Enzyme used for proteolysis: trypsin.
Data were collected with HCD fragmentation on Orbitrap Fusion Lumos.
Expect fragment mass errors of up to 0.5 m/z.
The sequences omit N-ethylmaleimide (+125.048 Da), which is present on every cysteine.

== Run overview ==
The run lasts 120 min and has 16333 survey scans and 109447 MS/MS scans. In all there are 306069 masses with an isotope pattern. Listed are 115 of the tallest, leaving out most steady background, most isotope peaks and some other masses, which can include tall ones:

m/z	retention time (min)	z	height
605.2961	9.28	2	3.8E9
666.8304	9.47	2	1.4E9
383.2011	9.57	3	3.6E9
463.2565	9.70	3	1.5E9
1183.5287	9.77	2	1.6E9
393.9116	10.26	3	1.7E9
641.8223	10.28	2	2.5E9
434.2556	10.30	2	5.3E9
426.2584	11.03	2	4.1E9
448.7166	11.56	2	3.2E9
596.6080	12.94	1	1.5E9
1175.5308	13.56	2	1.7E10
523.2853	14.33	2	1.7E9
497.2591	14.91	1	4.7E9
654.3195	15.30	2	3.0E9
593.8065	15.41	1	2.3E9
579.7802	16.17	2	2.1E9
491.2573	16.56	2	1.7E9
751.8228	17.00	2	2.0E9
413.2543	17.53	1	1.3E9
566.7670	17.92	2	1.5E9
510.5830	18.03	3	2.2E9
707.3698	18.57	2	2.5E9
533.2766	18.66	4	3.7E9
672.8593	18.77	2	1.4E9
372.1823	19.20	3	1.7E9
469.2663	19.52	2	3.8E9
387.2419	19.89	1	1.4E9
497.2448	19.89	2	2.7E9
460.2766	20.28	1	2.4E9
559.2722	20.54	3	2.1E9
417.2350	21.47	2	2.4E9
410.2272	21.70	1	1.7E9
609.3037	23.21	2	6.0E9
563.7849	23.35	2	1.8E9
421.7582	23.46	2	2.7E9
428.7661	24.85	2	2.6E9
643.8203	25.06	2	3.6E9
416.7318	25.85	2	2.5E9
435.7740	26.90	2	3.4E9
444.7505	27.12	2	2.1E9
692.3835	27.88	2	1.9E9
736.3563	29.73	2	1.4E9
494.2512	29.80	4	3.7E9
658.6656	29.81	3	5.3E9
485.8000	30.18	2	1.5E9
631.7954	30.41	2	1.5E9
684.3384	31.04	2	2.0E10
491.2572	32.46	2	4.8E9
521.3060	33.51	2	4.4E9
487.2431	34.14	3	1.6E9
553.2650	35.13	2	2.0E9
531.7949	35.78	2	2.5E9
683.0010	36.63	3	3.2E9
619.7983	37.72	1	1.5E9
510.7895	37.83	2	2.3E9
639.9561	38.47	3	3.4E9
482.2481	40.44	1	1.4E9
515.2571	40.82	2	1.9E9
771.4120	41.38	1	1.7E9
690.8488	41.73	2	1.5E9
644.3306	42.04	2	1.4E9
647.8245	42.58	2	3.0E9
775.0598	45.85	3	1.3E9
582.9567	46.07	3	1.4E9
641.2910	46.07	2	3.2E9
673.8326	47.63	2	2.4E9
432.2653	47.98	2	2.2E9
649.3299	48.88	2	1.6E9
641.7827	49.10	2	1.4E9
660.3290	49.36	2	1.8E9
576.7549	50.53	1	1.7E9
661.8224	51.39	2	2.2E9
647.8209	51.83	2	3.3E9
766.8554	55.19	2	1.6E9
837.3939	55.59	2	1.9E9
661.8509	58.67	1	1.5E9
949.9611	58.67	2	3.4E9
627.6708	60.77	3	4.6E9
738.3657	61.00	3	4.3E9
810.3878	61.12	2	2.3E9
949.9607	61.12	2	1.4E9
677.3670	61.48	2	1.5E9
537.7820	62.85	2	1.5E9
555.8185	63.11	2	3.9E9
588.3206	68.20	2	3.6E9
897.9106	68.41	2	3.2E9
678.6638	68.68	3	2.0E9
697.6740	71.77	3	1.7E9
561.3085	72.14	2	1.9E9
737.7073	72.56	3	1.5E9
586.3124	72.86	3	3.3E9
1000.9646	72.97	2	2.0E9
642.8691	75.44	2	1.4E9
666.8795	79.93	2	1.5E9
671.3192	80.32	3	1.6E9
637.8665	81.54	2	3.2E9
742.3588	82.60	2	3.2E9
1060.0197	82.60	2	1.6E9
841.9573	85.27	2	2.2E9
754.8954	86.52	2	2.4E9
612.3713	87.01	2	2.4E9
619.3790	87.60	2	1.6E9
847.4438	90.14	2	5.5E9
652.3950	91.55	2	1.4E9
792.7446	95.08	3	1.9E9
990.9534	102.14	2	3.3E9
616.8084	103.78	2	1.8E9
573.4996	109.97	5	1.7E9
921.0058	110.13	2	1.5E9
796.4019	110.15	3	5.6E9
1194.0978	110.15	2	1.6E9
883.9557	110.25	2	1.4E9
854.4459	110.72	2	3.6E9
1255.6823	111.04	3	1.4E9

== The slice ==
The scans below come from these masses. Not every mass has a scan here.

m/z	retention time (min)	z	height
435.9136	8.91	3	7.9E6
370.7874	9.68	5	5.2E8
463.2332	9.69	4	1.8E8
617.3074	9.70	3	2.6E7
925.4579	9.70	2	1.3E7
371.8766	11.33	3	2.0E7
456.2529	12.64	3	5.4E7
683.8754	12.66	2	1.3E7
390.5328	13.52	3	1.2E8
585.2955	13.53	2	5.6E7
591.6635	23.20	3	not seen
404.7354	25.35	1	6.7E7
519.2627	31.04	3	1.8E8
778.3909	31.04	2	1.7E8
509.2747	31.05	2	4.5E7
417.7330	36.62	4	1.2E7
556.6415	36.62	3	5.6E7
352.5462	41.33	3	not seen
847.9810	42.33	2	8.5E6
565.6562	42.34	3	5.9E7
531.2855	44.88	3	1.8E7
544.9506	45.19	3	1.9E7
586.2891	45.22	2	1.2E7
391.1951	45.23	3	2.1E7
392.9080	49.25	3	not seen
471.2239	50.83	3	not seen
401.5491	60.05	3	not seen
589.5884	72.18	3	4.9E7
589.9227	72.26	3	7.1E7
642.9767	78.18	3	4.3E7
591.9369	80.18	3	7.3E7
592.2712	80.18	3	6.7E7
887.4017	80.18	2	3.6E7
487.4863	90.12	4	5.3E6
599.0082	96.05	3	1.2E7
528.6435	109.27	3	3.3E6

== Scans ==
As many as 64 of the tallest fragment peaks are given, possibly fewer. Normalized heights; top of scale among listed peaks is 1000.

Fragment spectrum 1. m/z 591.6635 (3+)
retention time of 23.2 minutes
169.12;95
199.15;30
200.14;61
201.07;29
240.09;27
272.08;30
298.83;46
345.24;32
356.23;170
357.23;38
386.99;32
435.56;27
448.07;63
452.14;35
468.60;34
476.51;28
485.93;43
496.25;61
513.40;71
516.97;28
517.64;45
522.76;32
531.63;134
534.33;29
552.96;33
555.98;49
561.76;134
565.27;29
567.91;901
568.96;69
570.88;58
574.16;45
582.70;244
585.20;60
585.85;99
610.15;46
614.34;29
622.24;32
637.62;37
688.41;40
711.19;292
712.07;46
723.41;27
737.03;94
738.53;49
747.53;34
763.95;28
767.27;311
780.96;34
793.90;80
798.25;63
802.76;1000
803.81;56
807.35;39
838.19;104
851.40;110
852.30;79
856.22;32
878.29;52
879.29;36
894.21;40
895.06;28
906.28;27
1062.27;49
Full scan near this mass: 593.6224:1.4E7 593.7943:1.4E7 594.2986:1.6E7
Assignments: 272.08 [y2 +PR], 614.34 [y5 +TIQ], 711.19 [y6 +P], 356.23 [y6 2+], 798.25 [y7 +S], 561.76 [y11 2+], 610.15 [y12 2+ +P], 688.41 [y13 2+ +R], 767.27 [y15 2+ +GT], 802.76 [y16 2+ +A], 851.40 [y17 2+ +P], 567.91 [y17 3+], 169.12 [b2 +AP], 240.09 [b3 +A], 1062.27 [b12], 531.63 [b12 2+], 585.85 [p-H2O 3+], 712.07 [y6 iso1]
Peptide matches:
#1 APAGTRPIGGPSPTIQPR - confident, 99%

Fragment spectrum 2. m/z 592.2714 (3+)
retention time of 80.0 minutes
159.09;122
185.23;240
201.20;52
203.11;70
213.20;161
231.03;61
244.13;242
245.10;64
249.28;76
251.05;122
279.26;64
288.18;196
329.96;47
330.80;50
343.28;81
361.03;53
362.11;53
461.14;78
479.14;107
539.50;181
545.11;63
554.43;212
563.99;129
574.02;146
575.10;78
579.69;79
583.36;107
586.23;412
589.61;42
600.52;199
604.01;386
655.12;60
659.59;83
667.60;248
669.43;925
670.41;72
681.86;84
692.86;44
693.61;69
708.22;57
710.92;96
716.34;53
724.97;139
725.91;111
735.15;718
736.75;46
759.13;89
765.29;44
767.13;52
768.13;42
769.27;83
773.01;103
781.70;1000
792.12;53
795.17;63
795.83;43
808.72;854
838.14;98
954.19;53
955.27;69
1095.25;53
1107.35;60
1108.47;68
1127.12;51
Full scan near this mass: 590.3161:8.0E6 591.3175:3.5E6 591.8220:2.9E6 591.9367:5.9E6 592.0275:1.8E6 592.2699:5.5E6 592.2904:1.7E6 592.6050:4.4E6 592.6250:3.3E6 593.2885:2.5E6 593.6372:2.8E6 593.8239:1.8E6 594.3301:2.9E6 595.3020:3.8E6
Assignments: 244.13 [y2 +PK], 343.28 [y3 +V], 1107.35 [y9], 554.43 [y9 2+], 604.01 [y10 2+ +V], 669.43 [y11 2+ +M], 735.15 [y12 2+ +M], 808.72 [y13 2+ +F], 539.50 [y13 3+], 159.09 [b2 +GT], 716.34 [b12 2+], 288.18 [b3-H2O], 586.23 [p-H2O 3+]
Peptide matches:
#1 GTFMMVFDHYSDVPK isolated at M+1 - confident, 99%

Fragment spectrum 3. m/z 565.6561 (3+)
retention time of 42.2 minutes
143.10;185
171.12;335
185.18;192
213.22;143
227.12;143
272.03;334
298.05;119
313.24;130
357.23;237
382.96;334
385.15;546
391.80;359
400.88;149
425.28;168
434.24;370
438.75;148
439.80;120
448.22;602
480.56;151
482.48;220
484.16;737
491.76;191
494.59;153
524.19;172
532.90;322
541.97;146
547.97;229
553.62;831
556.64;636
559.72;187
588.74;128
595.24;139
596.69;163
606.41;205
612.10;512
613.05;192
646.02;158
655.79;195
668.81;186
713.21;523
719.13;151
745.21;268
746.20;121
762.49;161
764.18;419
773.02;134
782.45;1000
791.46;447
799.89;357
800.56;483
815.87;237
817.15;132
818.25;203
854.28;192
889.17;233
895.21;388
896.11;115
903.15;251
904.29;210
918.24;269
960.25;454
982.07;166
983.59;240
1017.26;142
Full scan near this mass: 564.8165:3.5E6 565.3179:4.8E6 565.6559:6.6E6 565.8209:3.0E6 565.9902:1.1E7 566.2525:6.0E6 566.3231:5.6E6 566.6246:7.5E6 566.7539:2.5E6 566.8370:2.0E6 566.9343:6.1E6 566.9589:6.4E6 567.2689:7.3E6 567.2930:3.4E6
Assignments: 385.15 [y3 +LPR], 484.16 [y4 +V], 612.10 [y5 +Q], 713.21 [y6 +T], 357.23 [y6 2+], 800.56 [y7 +S], 400.88 [y7 2+], 791.46 [y14 2+], 171.12 [b2 +LG], 391.80 [b7 2+], 895.21 [b8 +I], 448.22 [b8 2+], 491.76 [b9 2+ +S], 606.41 [b11 2+ +TQ], 655.79 [b12 2+ +V], 595.24 [y5-NH3], 143.10 [a2], 272.03 [y2 or b3], 782.45 [b7 or y14-H2O 2+], 559.72 [p-H2O 3+], 613.05 [y5 iso1], 896.11 [b8 iso1]
Peptide matches:
#1 LGTRPQEISTQVLPR - confident, 99%

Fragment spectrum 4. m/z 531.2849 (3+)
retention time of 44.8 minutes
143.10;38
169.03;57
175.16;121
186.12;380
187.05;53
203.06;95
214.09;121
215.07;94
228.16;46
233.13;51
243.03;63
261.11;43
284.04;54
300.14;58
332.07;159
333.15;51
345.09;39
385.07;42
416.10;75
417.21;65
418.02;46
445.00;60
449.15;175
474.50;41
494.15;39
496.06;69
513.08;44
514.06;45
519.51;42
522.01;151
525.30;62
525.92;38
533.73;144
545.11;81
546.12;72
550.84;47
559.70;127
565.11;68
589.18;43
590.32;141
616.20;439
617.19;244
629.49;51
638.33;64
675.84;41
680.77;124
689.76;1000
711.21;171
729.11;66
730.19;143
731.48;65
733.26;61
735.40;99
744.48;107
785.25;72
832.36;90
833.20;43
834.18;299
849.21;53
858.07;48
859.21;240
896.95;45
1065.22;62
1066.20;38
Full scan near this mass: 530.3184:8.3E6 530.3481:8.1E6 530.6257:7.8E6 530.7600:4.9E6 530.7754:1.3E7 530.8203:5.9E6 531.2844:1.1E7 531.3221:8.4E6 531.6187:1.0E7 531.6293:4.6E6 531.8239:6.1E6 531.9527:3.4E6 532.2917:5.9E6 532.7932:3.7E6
Assignments: 284.04 [y2 +HK], 638.33 [y5 +LIQ], 735.40 [y6 +P], 559.70 [y9 2+ +MDH], 616.20 [y10 2+ +I], 689.76 [y11 2+ +F], 214.09 [b2 +NV], 680.77 [y11-H2O 2+], 186.12 [a2]
Peptide matches:
#1 NVFIMDHPLIQHK - fairly confident, 90%

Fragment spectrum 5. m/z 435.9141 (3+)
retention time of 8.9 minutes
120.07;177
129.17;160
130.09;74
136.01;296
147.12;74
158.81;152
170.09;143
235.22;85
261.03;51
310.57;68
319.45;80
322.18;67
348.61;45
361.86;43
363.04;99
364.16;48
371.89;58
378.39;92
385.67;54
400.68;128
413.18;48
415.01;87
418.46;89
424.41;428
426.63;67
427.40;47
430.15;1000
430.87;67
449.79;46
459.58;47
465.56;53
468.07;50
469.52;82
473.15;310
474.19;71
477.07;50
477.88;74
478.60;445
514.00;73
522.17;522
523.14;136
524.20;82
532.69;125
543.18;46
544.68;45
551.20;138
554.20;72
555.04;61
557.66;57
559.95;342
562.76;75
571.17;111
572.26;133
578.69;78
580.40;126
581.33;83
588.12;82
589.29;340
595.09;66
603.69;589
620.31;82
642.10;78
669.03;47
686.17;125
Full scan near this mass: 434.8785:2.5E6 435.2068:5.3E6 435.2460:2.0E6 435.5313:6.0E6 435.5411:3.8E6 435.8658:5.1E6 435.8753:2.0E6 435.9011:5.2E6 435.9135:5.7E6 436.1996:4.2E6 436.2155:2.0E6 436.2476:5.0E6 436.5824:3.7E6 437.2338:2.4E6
Assignments: 147.12 [y1 +K], 473.15 [y4 +GIR], 620.31 [y5 +F], 310.57 [y5 2+], 424.41 [y7 2+ +NN], 532.69 [y9 2+ +ES], 589.29 [y10 2+ +I], 572.26 [b5], 686.17 [b6 +N], 571.17 [b10-H2O 2+], 580.40 [b10 2+ or y10-H2O 2+], 430.15 [p-H2O 3+], 120.07 [immonium F], 474.19 [y4 iso1]
Peptide matches:
#1 KIESNNFGIRK - fairly confident, 95%

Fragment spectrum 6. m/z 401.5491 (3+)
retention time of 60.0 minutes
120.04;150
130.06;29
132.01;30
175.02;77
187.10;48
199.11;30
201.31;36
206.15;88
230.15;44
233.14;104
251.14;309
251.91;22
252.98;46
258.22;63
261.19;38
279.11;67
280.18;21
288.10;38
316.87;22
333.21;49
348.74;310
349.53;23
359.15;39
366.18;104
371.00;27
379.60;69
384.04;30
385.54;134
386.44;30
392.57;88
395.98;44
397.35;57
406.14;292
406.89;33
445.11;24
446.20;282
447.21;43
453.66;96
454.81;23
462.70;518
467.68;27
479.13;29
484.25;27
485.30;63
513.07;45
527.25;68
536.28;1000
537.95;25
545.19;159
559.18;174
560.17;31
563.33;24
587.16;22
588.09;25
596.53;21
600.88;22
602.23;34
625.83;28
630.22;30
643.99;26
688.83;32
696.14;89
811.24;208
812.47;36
Assignments: 175.02 [y1 +R], 288.10 [y2 +L], 359.15 [y3 +A], 446.20 [y4 +S], 559.18 [y5 +L], 696.14 [y6 +H], 348.74 [y6 2+], 233.14 [y6 3+], 811.24 [y7 +D], 406.14 [y7 2+], 462.70 [y8 2+ +I], 536.28 [y9 2+ +F], 279.11 [b2 +MF], 453.66 [y8-H2O 2+], 251.14 [a2], 120.04 [immonium F], 447.21 [y4 iso1], 560.17 [y5 iso1]
Peptide matches:
#1 MFIDHLSALR - confident, 99%

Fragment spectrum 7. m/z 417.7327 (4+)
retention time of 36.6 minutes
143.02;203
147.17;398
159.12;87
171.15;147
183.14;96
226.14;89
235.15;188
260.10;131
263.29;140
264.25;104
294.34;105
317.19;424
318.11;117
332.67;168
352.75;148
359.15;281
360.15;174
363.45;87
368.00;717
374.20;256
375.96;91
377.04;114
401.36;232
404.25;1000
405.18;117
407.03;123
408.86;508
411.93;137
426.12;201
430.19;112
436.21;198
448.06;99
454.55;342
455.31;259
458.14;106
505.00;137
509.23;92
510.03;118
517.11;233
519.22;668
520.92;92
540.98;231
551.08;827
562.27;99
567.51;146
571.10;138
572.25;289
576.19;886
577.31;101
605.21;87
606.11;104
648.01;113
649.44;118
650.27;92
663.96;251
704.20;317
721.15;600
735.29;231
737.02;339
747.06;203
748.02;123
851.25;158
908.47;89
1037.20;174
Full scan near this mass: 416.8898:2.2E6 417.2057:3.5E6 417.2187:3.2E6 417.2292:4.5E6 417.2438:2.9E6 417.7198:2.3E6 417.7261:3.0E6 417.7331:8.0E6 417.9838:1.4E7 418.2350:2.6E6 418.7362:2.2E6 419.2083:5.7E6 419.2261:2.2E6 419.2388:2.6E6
Assignments: 147.17 [y1 +K], 260.10 [y2 +L], 317.19 [y3 +G], 159.12 [y3 2+], 404.25 [y4 +S], 408.86 [y8 2+], 226.14 [b2 +KP], 605.21 [b5 +IHE], 704.20 [b6 +V], 352.75 [b6 2+], 426.12 [b7 2+ +F], 908.47 [b8 +G], 454.55 [b8 2+], 519.22 [b9 2+ +E], 576.19 [b10 2+ +N], 567.51 [b10-H2O 2+], 405.18 [y4 iso1]
Peptide matches:
#1 KPIHEVFGENLSGLK - confident, 99%

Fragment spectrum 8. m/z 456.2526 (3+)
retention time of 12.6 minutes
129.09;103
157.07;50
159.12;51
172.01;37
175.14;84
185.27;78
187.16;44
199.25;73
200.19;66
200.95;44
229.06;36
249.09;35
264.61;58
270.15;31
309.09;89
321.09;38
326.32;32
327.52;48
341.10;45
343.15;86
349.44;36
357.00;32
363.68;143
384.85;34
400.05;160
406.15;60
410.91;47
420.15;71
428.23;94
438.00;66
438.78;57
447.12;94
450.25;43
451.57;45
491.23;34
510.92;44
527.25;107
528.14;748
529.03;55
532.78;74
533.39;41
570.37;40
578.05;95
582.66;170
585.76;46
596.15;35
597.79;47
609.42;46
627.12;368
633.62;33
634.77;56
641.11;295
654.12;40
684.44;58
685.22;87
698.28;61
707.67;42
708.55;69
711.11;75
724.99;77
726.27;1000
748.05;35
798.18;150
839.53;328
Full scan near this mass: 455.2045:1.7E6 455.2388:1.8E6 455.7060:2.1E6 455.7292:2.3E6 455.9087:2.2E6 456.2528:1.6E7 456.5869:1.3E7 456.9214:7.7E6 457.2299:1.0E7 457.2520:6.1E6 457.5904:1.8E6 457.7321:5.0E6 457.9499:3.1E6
Assignments: 175.14 [y1 +R], 343.15 [y3 +PA], 400.05 [y4 +G], 528.14 [y6 +AG], 641.11 [y7 +I], 321.09 [y7 2+], 627.12 [b7], 726.27 [b8 +V], 363.68 [b8 2+], 839.53 [b9 +I], 420.15 [b9 2+], 447.12 [b10-NH3 2+ or b10-H2O 2+], 527.25 [y12-NH3 2+ or y12-H2O 2+], 529.03 [y6 iso1]
Peptide matches:
#1 KAPDGTGVIAGGPAR - confident, 99%

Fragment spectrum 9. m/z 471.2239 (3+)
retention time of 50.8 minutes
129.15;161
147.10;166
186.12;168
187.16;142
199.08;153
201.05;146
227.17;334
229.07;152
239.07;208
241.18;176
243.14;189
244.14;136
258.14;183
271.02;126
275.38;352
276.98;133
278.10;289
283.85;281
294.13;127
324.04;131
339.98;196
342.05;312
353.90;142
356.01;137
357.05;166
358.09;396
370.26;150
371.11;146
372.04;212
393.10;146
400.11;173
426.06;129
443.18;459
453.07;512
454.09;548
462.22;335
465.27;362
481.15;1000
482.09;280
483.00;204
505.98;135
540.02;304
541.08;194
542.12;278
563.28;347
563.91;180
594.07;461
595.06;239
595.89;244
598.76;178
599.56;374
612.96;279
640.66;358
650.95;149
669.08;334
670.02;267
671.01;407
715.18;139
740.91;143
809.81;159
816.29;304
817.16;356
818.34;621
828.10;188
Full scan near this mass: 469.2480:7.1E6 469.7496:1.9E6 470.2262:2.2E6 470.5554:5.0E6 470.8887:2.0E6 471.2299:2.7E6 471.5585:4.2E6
Assignments: 147.10 [y1 +K], 278.10 [y2 +M], 393.10 [y3 +D], 540.02 [y4 +F], 669.08 [y5 +E], 816.29 [y6 +F], 465.27 [y7 2+ +L], 239.07 [b2 +TH], 481.15 [b4 +NQ], 241.18 [b4 2+], 594.07 [b5 +L], 482.09 [b4 iso1], 595.06 [b5 iso1]
Peptide matches:
#1 THNQLFEFDMK isolated at M+2 - confident, 99%

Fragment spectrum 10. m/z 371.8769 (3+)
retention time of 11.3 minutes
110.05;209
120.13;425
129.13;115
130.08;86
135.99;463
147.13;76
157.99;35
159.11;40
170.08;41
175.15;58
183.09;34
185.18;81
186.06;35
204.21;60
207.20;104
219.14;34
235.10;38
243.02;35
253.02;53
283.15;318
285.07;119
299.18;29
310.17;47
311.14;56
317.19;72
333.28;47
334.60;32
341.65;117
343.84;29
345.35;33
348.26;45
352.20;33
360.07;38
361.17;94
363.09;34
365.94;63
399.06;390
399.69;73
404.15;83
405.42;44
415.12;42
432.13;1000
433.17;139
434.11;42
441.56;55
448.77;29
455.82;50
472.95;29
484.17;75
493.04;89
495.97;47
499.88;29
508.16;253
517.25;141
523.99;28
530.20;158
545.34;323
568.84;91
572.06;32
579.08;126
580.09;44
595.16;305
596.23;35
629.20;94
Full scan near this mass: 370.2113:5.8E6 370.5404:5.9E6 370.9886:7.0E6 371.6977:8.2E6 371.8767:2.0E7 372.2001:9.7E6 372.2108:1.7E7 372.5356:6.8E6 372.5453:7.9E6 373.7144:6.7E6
Assignments: 147.13 [y1 +K], 317.19 [y3 +IG], 545.34 [b5], 399.06 [b7 2+ +HD], 404.15 [a4], 129.13 [a1 or y1-H2O], 285.07 [b3 or y5 2+], 341.65 [y6 2+ or b6 2+], 432.13 [y4 or b4], 110.05 [immonium H], 120.13 [immonium F]
Peptide matches:
#1 RAGFLHDIGK - confident, 99%

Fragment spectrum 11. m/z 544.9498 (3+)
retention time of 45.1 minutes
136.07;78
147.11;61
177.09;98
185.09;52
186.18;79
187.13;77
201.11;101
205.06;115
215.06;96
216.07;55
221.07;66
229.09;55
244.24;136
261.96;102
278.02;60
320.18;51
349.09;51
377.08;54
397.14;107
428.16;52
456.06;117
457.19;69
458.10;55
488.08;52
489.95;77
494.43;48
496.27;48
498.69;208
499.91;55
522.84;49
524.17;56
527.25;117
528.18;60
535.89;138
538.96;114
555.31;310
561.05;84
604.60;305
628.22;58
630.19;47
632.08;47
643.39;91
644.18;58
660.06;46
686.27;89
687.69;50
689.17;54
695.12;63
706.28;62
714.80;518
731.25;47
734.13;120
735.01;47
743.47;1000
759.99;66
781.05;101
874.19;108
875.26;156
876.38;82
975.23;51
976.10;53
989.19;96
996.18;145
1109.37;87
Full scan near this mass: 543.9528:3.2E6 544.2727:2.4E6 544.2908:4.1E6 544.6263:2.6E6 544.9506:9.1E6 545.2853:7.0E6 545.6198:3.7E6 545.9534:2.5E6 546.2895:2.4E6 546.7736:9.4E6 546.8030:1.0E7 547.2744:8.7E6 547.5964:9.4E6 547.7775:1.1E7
Assignments: 147.11 [y1 +K], 781.05 [y7], 996.18 [y9 +SQ], 498.69 [y9 2+], 1109.37 [y10 +L], 555.31 [y10 2+], 604.60 [y11 2+ +V], 714.80 [y13 2+ +GY], 743.47 [y14 2+ +G], 205.06 [b2 +FG], 261.96 [b3 +G], 524.17 [b5 +YV], 989.19 [b9], 695.12 [b13 2+], 686.27 [y12 2+ or b13-H2O 2+], 538.96 [p-H2O 3+], 136.07 [immonium Y]
Peptide matches:
#1 FGGYVLSQHELGTPK - confident, 99%

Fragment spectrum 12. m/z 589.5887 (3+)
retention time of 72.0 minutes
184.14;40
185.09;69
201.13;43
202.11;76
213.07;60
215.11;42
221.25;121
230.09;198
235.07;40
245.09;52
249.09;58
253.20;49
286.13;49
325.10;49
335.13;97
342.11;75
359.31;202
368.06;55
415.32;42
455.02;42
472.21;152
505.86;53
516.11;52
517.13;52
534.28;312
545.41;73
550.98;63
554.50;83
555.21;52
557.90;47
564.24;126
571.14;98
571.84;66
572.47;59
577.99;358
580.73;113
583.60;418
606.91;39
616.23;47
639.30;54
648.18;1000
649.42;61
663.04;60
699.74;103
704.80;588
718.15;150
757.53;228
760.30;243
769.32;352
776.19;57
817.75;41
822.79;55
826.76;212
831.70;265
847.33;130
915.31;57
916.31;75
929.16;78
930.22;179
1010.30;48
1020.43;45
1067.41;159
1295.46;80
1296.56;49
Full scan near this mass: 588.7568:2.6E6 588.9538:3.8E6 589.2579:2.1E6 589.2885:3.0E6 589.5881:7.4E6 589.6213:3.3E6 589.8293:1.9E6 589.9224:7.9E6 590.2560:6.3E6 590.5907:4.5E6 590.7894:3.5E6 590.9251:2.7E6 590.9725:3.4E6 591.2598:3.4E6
Assignments: 335.13 [y3 +MGK], 571.14 [y5 +VH], 286.13 [y5 2+], 718.15 [y6 +F], 847.33 [y7 +E], 1010.30 [y8 +Y], 505.86 [y8 2+], 1067.41 [y9 +G], 534.28 [y9 2+], 704.80 [y11 2+ +IC], 769.32 [y12 2+ +E], 826.76 [y13 2+ +D], 230.09 [b2 +ND], 760.30 [y12-H2O 2+], 213.07 [b2-NH3], 342.11 [b3-NH3], 202.11 [a2], 472.21 [y4 or b4], 648.18 [y10 2+ or b10 2+], 1295.46 [y10 or b10], 583.60 [p-H2O 3+]
Peptide matches:
#1 NDEICGYEFVHMGK - confident, 99%

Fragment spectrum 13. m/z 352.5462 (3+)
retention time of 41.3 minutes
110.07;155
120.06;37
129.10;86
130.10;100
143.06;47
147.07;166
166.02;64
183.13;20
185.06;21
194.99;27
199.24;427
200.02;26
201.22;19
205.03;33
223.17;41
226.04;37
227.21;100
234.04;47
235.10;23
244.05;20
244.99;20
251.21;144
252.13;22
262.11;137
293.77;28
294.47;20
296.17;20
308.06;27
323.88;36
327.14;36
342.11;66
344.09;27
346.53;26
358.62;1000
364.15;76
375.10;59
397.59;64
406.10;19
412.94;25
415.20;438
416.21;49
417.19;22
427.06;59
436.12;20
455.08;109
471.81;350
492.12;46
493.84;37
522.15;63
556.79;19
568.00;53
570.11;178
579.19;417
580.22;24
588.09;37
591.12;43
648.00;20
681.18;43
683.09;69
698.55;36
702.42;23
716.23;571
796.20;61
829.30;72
Assignments: 147.07 [y1 +K], 262.11 [y2 +D], 375.10 [y3 +I], 522.15 [y4 +F], 579.19 [y5 +G], 716.23 [y6 +H], 358.62 [y6 2+], 829.30 [y7 +I], 415.20 [y7 2+], 471.81 [y8 2+ +I], 227.21 [b2 +II], 455.08 [b8 2+], 129.10 [y1-H2O], 244.05 [y2-H2O], 110.07 [immonium H], 120.06 [immonium F], 580.22 [y5 iso1]
Peptide matches:
#1 IIIHGFIDK - confident, 99%

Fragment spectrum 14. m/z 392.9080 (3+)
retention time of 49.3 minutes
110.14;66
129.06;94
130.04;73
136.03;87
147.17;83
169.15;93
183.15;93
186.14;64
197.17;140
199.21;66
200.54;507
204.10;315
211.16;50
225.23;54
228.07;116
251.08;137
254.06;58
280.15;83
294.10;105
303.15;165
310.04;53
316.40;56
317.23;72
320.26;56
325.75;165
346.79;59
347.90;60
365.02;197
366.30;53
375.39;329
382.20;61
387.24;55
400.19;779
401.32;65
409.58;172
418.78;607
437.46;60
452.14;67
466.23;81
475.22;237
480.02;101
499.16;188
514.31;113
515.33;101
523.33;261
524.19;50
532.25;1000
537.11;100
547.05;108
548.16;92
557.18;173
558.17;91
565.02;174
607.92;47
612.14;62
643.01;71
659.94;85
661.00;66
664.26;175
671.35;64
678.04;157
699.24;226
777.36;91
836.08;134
Assignments: 147.17 [y1 +K], 204.10 [y2 +G], 303.15 [y3 +V], 400.19 [y4 +P], 200.54 [y4 2+], 499.16 [y5 +V], 612.14 [y6 +I], 699.24 [y7 +S], 418.78 [y8 2+ +H], 475.22 [y9 2+ +L], 532.25 [y10 2+ +N], 228.07 [b2 +IN], 565.02 [b5 +LHS], 777.36 [b7 +IV], 129.06 [y1-H2O], 523.33 [y10-H2O 2+], 401.32 [y4 iso1]
Peptide matches:
#1 INLHSIVPVGK - confident, 99%

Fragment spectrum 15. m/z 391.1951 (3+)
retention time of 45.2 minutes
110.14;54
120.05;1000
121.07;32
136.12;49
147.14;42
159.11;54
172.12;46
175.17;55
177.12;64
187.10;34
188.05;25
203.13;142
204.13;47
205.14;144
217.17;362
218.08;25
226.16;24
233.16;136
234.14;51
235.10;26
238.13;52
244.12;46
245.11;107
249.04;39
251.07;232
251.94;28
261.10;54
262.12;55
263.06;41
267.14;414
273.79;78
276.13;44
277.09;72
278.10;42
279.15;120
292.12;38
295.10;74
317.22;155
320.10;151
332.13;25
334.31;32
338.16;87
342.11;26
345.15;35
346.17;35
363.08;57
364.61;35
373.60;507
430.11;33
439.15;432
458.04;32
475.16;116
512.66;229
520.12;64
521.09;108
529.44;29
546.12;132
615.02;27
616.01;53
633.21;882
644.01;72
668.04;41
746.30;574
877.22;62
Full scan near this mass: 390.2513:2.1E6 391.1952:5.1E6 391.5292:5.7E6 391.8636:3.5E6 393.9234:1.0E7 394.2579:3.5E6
Assignments: 175.17 [y1 +R], 338.16 [y2 +Y], 475.16 [y3 +H], 546.12 [y4 +A], 633.21 [y5 +S], 317.22 [y5 2+], 746.30 [y6 +L], 373.60 [y6 2+], 439.15 [y7 2+ +M], 512.66 [y8 2+ +F], 295.10 [b2 +FF], 320.10 [y2-H2O], 277.09 [b2-H2O], 521.09 [b4-H2O], 267.14 [a2], 110.14 [immonium H], 120.05 [immonium F], 136.12 [immonium Y]
Peptide matches:
#1 FFMLSAHYR - confident, 99%

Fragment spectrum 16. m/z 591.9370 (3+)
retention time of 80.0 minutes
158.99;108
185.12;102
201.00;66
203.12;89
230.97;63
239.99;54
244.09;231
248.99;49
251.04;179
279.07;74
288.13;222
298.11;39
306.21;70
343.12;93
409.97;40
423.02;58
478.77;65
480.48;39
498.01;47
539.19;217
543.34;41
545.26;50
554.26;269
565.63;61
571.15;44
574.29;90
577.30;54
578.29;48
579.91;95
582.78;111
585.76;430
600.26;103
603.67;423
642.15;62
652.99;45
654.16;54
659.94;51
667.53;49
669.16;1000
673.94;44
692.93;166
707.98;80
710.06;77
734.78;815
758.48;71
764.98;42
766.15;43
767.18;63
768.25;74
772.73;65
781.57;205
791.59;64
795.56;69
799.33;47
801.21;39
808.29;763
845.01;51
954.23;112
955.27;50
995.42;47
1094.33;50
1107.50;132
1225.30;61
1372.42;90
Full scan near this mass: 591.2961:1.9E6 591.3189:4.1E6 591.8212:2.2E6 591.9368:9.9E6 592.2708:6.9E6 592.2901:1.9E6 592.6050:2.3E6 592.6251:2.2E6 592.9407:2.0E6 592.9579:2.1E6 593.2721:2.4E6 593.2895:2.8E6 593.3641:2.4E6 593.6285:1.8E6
Assignments: 244.09 [y2 +PK], 343.12 [y3 +V], 545.26 [y5 +SD], 1107.50 [y9], 554.26 [y9 2+], 603.67 [y10 2+ +V], 669.16 [y11 2+ +M], 734.78 [y12 2+ +M], 808.29 [y13 2+ +F], 539.19 [y13 3+], 158.99 [b2 +GT], 306.21 [b3 +F], 799.33 [y13-H2O 2+], 288.13 [b3-H2O], 585.76 [p-H2O 3+]
Peptide matches:
#1 GTFMMVFDHYSDVPK - confident, 99%

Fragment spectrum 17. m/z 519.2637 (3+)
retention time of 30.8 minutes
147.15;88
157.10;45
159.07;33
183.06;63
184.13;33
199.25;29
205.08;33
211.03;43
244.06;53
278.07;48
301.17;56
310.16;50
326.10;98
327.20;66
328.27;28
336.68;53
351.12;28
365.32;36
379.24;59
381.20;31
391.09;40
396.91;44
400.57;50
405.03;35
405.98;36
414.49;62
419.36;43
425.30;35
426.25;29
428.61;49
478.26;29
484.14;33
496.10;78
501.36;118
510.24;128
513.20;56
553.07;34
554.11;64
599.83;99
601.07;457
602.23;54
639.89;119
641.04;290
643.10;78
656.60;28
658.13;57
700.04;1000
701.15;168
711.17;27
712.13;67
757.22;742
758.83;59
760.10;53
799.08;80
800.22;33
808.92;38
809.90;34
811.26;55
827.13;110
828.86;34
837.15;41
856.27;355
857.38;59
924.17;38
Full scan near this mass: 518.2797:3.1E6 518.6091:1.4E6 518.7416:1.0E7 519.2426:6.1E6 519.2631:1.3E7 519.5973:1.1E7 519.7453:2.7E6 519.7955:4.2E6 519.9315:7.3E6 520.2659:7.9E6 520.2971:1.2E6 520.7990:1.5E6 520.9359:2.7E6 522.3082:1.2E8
Assignments: 496.10 [y4], 643.10 [y5 +F], 601.07 [b5], 757.22 [b7 +VG], 700.04 [y6 or b6], 856.27 [y8 or b8], 602.23 [b5 iso1]
Peptide matches:
#1 VRESEVGVGFDAYK - confident, 99%

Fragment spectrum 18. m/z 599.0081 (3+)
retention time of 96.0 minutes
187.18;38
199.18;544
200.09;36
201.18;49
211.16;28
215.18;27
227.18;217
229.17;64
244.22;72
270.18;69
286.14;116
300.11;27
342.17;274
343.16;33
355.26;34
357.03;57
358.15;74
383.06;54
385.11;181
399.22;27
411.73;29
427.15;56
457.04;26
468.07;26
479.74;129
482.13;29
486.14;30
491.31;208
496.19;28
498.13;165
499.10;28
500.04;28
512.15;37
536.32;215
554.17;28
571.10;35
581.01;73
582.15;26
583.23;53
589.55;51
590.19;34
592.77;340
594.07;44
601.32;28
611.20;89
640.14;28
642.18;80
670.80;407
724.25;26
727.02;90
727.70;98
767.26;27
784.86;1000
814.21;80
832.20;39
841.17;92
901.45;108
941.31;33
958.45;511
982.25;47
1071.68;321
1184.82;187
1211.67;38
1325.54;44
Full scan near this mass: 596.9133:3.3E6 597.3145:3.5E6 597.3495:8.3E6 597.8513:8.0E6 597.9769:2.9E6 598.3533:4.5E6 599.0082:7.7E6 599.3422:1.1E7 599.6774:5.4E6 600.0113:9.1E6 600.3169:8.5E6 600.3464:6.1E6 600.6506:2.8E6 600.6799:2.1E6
Assignments: 244.22 [y2 +PK], 358.15 [y3 +N], 229.17 [y4 2+ +V], 901.45 [y8], 958.45 [y9 +G], 479.74 [y9 2+], 1071.68 [y10 +I], 536.32 [y10 2+], 1184.82 [y11 +I], 592.77 [y11 2+], 642.18 [y12 2+ +V], 670.80 [y13 2+ +G], 727.70 [y14 2+ +L], 784.86 [y15 2+ +D], 841.17 [y16 2+ +I], 227.18 [b2 +LI], 342.17 [b3 +D], 512.15 [b5 +LG], 611.20 [b6 +V], 724.25 [b7 +I], 491.31 [b10 2+ +IGS], 601.32 [b12 2+ +GY], 199.18 [a2]
Peptide matches:
#1 LIDLGVIIGSGYHVNPK - confident, 99%

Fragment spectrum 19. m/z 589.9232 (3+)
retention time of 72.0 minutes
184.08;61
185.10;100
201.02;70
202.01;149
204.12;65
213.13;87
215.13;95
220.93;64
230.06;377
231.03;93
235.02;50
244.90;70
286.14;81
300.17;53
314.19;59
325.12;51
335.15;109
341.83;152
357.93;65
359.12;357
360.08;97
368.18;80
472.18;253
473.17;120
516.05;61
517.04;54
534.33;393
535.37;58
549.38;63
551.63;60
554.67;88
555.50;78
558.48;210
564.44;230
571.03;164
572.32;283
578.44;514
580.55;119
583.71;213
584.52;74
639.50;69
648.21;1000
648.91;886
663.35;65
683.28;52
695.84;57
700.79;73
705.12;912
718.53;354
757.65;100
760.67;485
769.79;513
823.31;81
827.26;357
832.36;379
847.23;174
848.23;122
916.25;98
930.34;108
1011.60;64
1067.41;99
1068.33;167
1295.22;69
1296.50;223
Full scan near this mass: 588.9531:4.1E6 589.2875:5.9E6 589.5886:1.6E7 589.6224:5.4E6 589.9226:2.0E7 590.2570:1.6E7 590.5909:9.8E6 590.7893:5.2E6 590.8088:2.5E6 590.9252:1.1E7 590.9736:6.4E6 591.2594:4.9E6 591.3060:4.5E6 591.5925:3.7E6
Assignments: 204.12 [y2 +GK], 335.15 [y3 +M], 286.14 [y5 2+ +VH], 718.53 [y6 +F], 1067.41 [y9 +GYE], 534.33 [y9 2+], 705.12 [y11 2+ +IC], 769.79 [y12 2+ +E], 827.26 [y13 2+ +D], 551.63 [y13 3+], 230.06 [b2 +ND], 359.12 [b3 +E], 695.84 [y11-H2O 2+], 683.28 [b5-NH3], 202.01 [a2], 472.18 [y4 or b4], 648.21 [b10 2+ or y10 2+], 583.71 [p-H2O 3+], 360.08 [b3 iso1]
Peptide matches:
#1 NDEICGYEFVHMGK isolated at M+1 - confident, 99%

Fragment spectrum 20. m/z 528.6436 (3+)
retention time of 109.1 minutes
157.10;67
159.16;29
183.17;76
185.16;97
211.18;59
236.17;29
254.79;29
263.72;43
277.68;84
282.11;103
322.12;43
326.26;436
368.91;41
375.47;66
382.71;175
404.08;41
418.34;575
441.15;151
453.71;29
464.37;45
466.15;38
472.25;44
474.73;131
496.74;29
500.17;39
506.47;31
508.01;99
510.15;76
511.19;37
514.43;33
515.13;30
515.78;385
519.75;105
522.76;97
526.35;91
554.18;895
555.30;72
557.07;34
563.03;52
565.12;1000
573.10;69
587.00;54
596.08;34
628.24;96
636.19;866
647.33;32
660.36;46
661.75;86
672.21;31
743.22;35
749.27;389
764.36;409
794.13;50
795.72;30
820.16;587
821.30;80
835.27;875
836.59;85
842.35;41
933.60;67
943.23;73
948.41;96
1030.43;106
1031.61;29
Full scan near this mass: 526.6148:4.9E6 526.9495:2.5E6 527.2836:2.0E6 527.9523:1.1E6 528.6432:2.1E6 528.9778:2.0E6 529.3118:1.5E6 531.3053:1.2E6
Assignments: 322.12 [y2 +FR], 508.01 [y3 +W], 565.12 [y4 +G], 636.19 [y5 +A], 749.27 [y6 +I], 820.16 [y7 +A], 1030.43 [y9 +PI], 515.78 [y9 2+], 441.15 [b4], 554.18 [b5 +I], 277.68 [b5 2+], 326.26 [b6 2+ +P], 764.36 [b7 +I], 382.71 [b7 2+], 835.27 [b8 +A], 418.34 [b8 2+], 948.41 [b9 +I], 474.73 [b9 2+], 510.15 [b10 2+ +A], 522.76 [p-H2O 3+], 555.30 [b5 iso1], 821.30 [y7 iso1], 1031.61 [y9 iso1]
Peptide matches:
#1 RLNGIPIAIAGWFR - confident, 99%

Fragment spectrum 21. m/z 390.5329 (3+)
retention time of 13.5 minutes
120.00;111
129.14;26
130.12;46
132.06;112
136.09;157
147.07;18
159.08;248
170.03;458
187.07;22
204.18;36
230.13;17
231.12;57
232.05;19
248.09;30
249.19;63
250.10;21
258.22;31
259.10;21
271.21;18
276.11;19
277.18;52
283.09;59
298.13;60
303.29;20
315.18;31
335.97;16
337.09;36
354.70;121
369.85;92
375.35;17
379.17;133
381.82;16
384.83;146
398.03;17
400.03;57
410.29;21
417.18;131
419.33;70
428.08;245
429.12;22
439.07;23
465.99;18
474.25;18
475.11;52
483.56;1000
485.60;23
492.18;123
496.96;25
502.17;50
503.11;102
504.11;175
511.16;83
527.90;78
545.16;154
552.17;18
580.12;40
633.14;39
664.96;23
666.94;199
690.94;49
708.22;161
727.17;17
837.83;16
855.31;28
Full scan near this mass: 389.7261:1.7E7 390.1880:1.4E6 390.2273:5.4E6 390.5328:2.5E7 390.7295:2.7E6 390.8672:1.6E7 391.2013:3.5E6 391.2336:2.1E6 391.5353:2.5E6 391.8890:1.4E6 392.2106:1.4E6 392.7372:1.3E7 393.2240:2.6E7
Assignments: 417.18 [y3 +NRK], 545.16 [y4 +Q], 708.22 [y5 +Y], 354.70 [y5 2+], 855.31 [y6 +F], 428.08 [y6 2+], 492.18 [y7 2+ +Q], 315.18 [b2 +WQ], 503.11 [b7-H2O 2+], 483.56 [y7-NH3 2+ or y7-H2O 2+], 384.83 [p-H2O 3+], 120.00 [immonium F], 136.09 [immonium Y], 159.08 [immonium W]
Peptide matches:
#1 WQFYQNRK - confident, 99%

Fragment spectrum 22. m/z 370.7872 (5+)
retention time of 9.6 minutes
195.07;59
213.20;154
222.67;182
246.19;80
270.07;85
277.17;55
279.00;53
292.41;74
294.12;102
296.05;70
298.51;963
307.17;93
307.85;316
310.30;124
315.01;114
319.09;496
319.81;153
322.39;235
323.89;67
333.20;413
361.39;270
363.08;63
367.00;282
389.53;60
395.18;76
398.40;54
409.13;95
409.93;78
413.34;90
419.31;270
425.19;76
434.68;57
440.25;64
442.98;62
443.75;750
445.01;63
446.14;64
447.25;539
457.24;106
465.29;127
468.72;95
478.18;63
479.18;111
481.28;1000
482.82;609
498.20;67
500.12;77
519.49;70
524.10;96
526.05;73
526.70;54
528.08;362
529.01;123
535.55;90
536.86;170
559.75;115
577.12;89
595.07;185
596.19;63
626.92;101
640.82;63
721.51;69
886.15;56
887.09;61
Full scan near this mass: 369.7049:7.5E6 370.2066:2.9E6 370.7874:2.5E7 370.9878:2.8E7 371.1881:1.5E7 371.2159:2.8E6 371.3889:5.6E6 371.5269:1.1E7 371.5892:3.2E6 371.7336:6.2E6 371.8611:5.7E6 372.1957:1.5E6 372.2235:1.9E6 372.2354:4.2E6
Assignments: 246.19 [y2 +VK], 409.13 [y3 +Y], 524.10 [y4 +D], 595.07 [y5 +A], 395.18 [y7 2+ +GH], 443.75 [y8 2+ +P], 479.18 [y9 2+ +A], 319.81 [y9 3+], 536.86 [y10 2+ +D], 465.29 [y13 3+ +AHI], 294.12 [b2 +RH], 457.24 [b3 +Y], 528.08 [b4 +A], 333.20 [b5 2+ +H], 447.25 [b7 2+ +ID], 482.82 [b8 2+ +A], 322.39 [b8 3+], 559.75 [b10 2+ +PG], 419.31 [b11 3+ +H], 481.28 [b13 3+ +AD], 535.55 [b14 3+ +Y], 577.12 [y5-H2O], 529.01 [b4 iso1], 596.19 [y5 iso1]
Peptide matches:
#1 RHYAHIDAPGHADYVK - confident, 99%

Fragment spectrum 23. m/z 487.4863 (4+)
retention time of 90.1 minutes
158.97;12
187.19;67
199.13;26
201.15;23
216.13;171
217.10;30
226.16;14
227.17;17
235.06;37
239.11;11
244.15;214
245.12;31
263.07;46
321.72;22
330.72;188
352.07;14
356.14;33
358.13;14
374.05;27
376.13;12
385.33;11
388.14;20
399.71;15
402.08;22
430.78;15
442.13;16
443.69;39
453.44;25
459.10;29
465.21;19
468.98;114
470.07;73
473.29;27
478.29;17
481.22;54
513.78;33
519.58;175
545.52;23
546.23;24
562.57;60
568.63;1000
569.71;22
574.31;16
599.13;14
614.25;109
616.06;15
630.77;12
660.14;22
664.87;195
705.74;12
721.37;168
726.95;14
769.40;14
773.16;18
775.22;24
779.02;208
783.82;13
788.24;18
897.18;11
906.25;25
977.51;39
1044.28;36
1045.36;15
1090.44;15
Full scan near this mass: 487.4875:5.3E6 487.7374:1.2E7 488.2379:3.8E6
Assignments: 330.72 [y5 2+], 775.22 [y6 +D], 906.25 [y7 +M], 977.51 [y8 +A], 614.25 [y10 2+ +HI], 664.87 [y11 2+ +T], 443.69 [y11 3+], 721.37 [y12 2+ +I], 779.02 [y13 2+ +D], 568.63 [y14 3+ +F], 244.15 [b2 +GW], 216.13 [a2], 519.58 [y13 3+ or b13-NH3 3+]
Peptide matches:
#1 GWFDITHIAMDERPMK - confident, 99%

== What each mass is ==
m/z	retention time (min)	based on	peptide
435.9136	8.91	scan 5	KIESNNFGIRK
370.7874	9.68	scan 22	RHYAHIDAPGHADYVK
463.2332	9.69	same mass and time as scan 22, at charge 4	RHYAHIDAPGHADYVK
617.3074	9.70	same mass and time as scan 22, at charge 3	RHYAHIDAPGHADYVK
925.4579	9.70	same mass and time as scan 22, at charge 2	RHYAHIDAPGHADYVK
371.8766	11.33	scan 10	RAGFLHDIGK
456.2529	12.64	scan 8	KAPDGTGVIAGGPAR
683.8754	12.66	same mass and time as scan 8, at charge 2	KAPDGTGVIAGGPAR
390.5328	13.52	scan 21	WQFYQNRK
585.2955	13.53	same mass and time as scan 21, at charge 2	WQFYQNRK
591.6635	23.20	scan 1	APAGTRPIGGPSPTIQPR
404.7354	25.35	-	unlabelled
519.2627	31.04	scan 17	VRESEVGVGFDAYK
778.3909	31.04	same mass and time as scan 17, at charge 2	VRESEVGVGFDAYK
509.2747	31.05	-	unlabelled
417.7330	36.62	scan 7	KPIHEVFGENLSGLK
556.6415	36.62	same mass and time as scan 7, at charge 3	KPIHEVFGENLSGLK
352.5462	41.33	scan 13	IIIHGFIDK
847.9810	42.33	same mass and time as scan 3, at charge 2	LGTRPQEISTQVLPR
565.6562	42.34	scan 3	LGTRPQEISTQVLPR
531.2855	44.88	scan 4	NVFIMDHPLIQHK
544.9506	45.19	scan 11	FGGYVLSQHELGTPK
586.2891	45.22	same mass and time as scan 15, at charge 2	FFMLSAHYR
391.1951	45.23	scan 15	FFMLSAHYR
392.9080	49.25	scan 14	INLHSIVPVGK
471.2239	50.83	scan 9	THNQLFEFDMK isolated at M+2
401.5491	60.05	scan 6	MFIDHLSALR
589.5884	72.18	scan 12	NDEICGYEFVHMGK
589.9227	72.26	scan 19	NDEICGYEFVHMGK isolated at M+1
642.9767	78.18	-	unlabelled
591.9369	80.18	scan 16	GTFMMVFDHYSDVPK
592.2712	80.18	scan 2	GTFMMVFDHYSDVPK isolated at M+1
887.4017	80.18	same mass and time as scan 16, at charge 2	GTFMMVFDHYSDVPK
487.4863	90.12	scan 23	GWFDITHIAMDERPMK
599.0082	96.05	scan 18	LIDLGVIIGSGYHVNPK
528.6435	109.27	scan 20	RLNGIPIAIAGWFR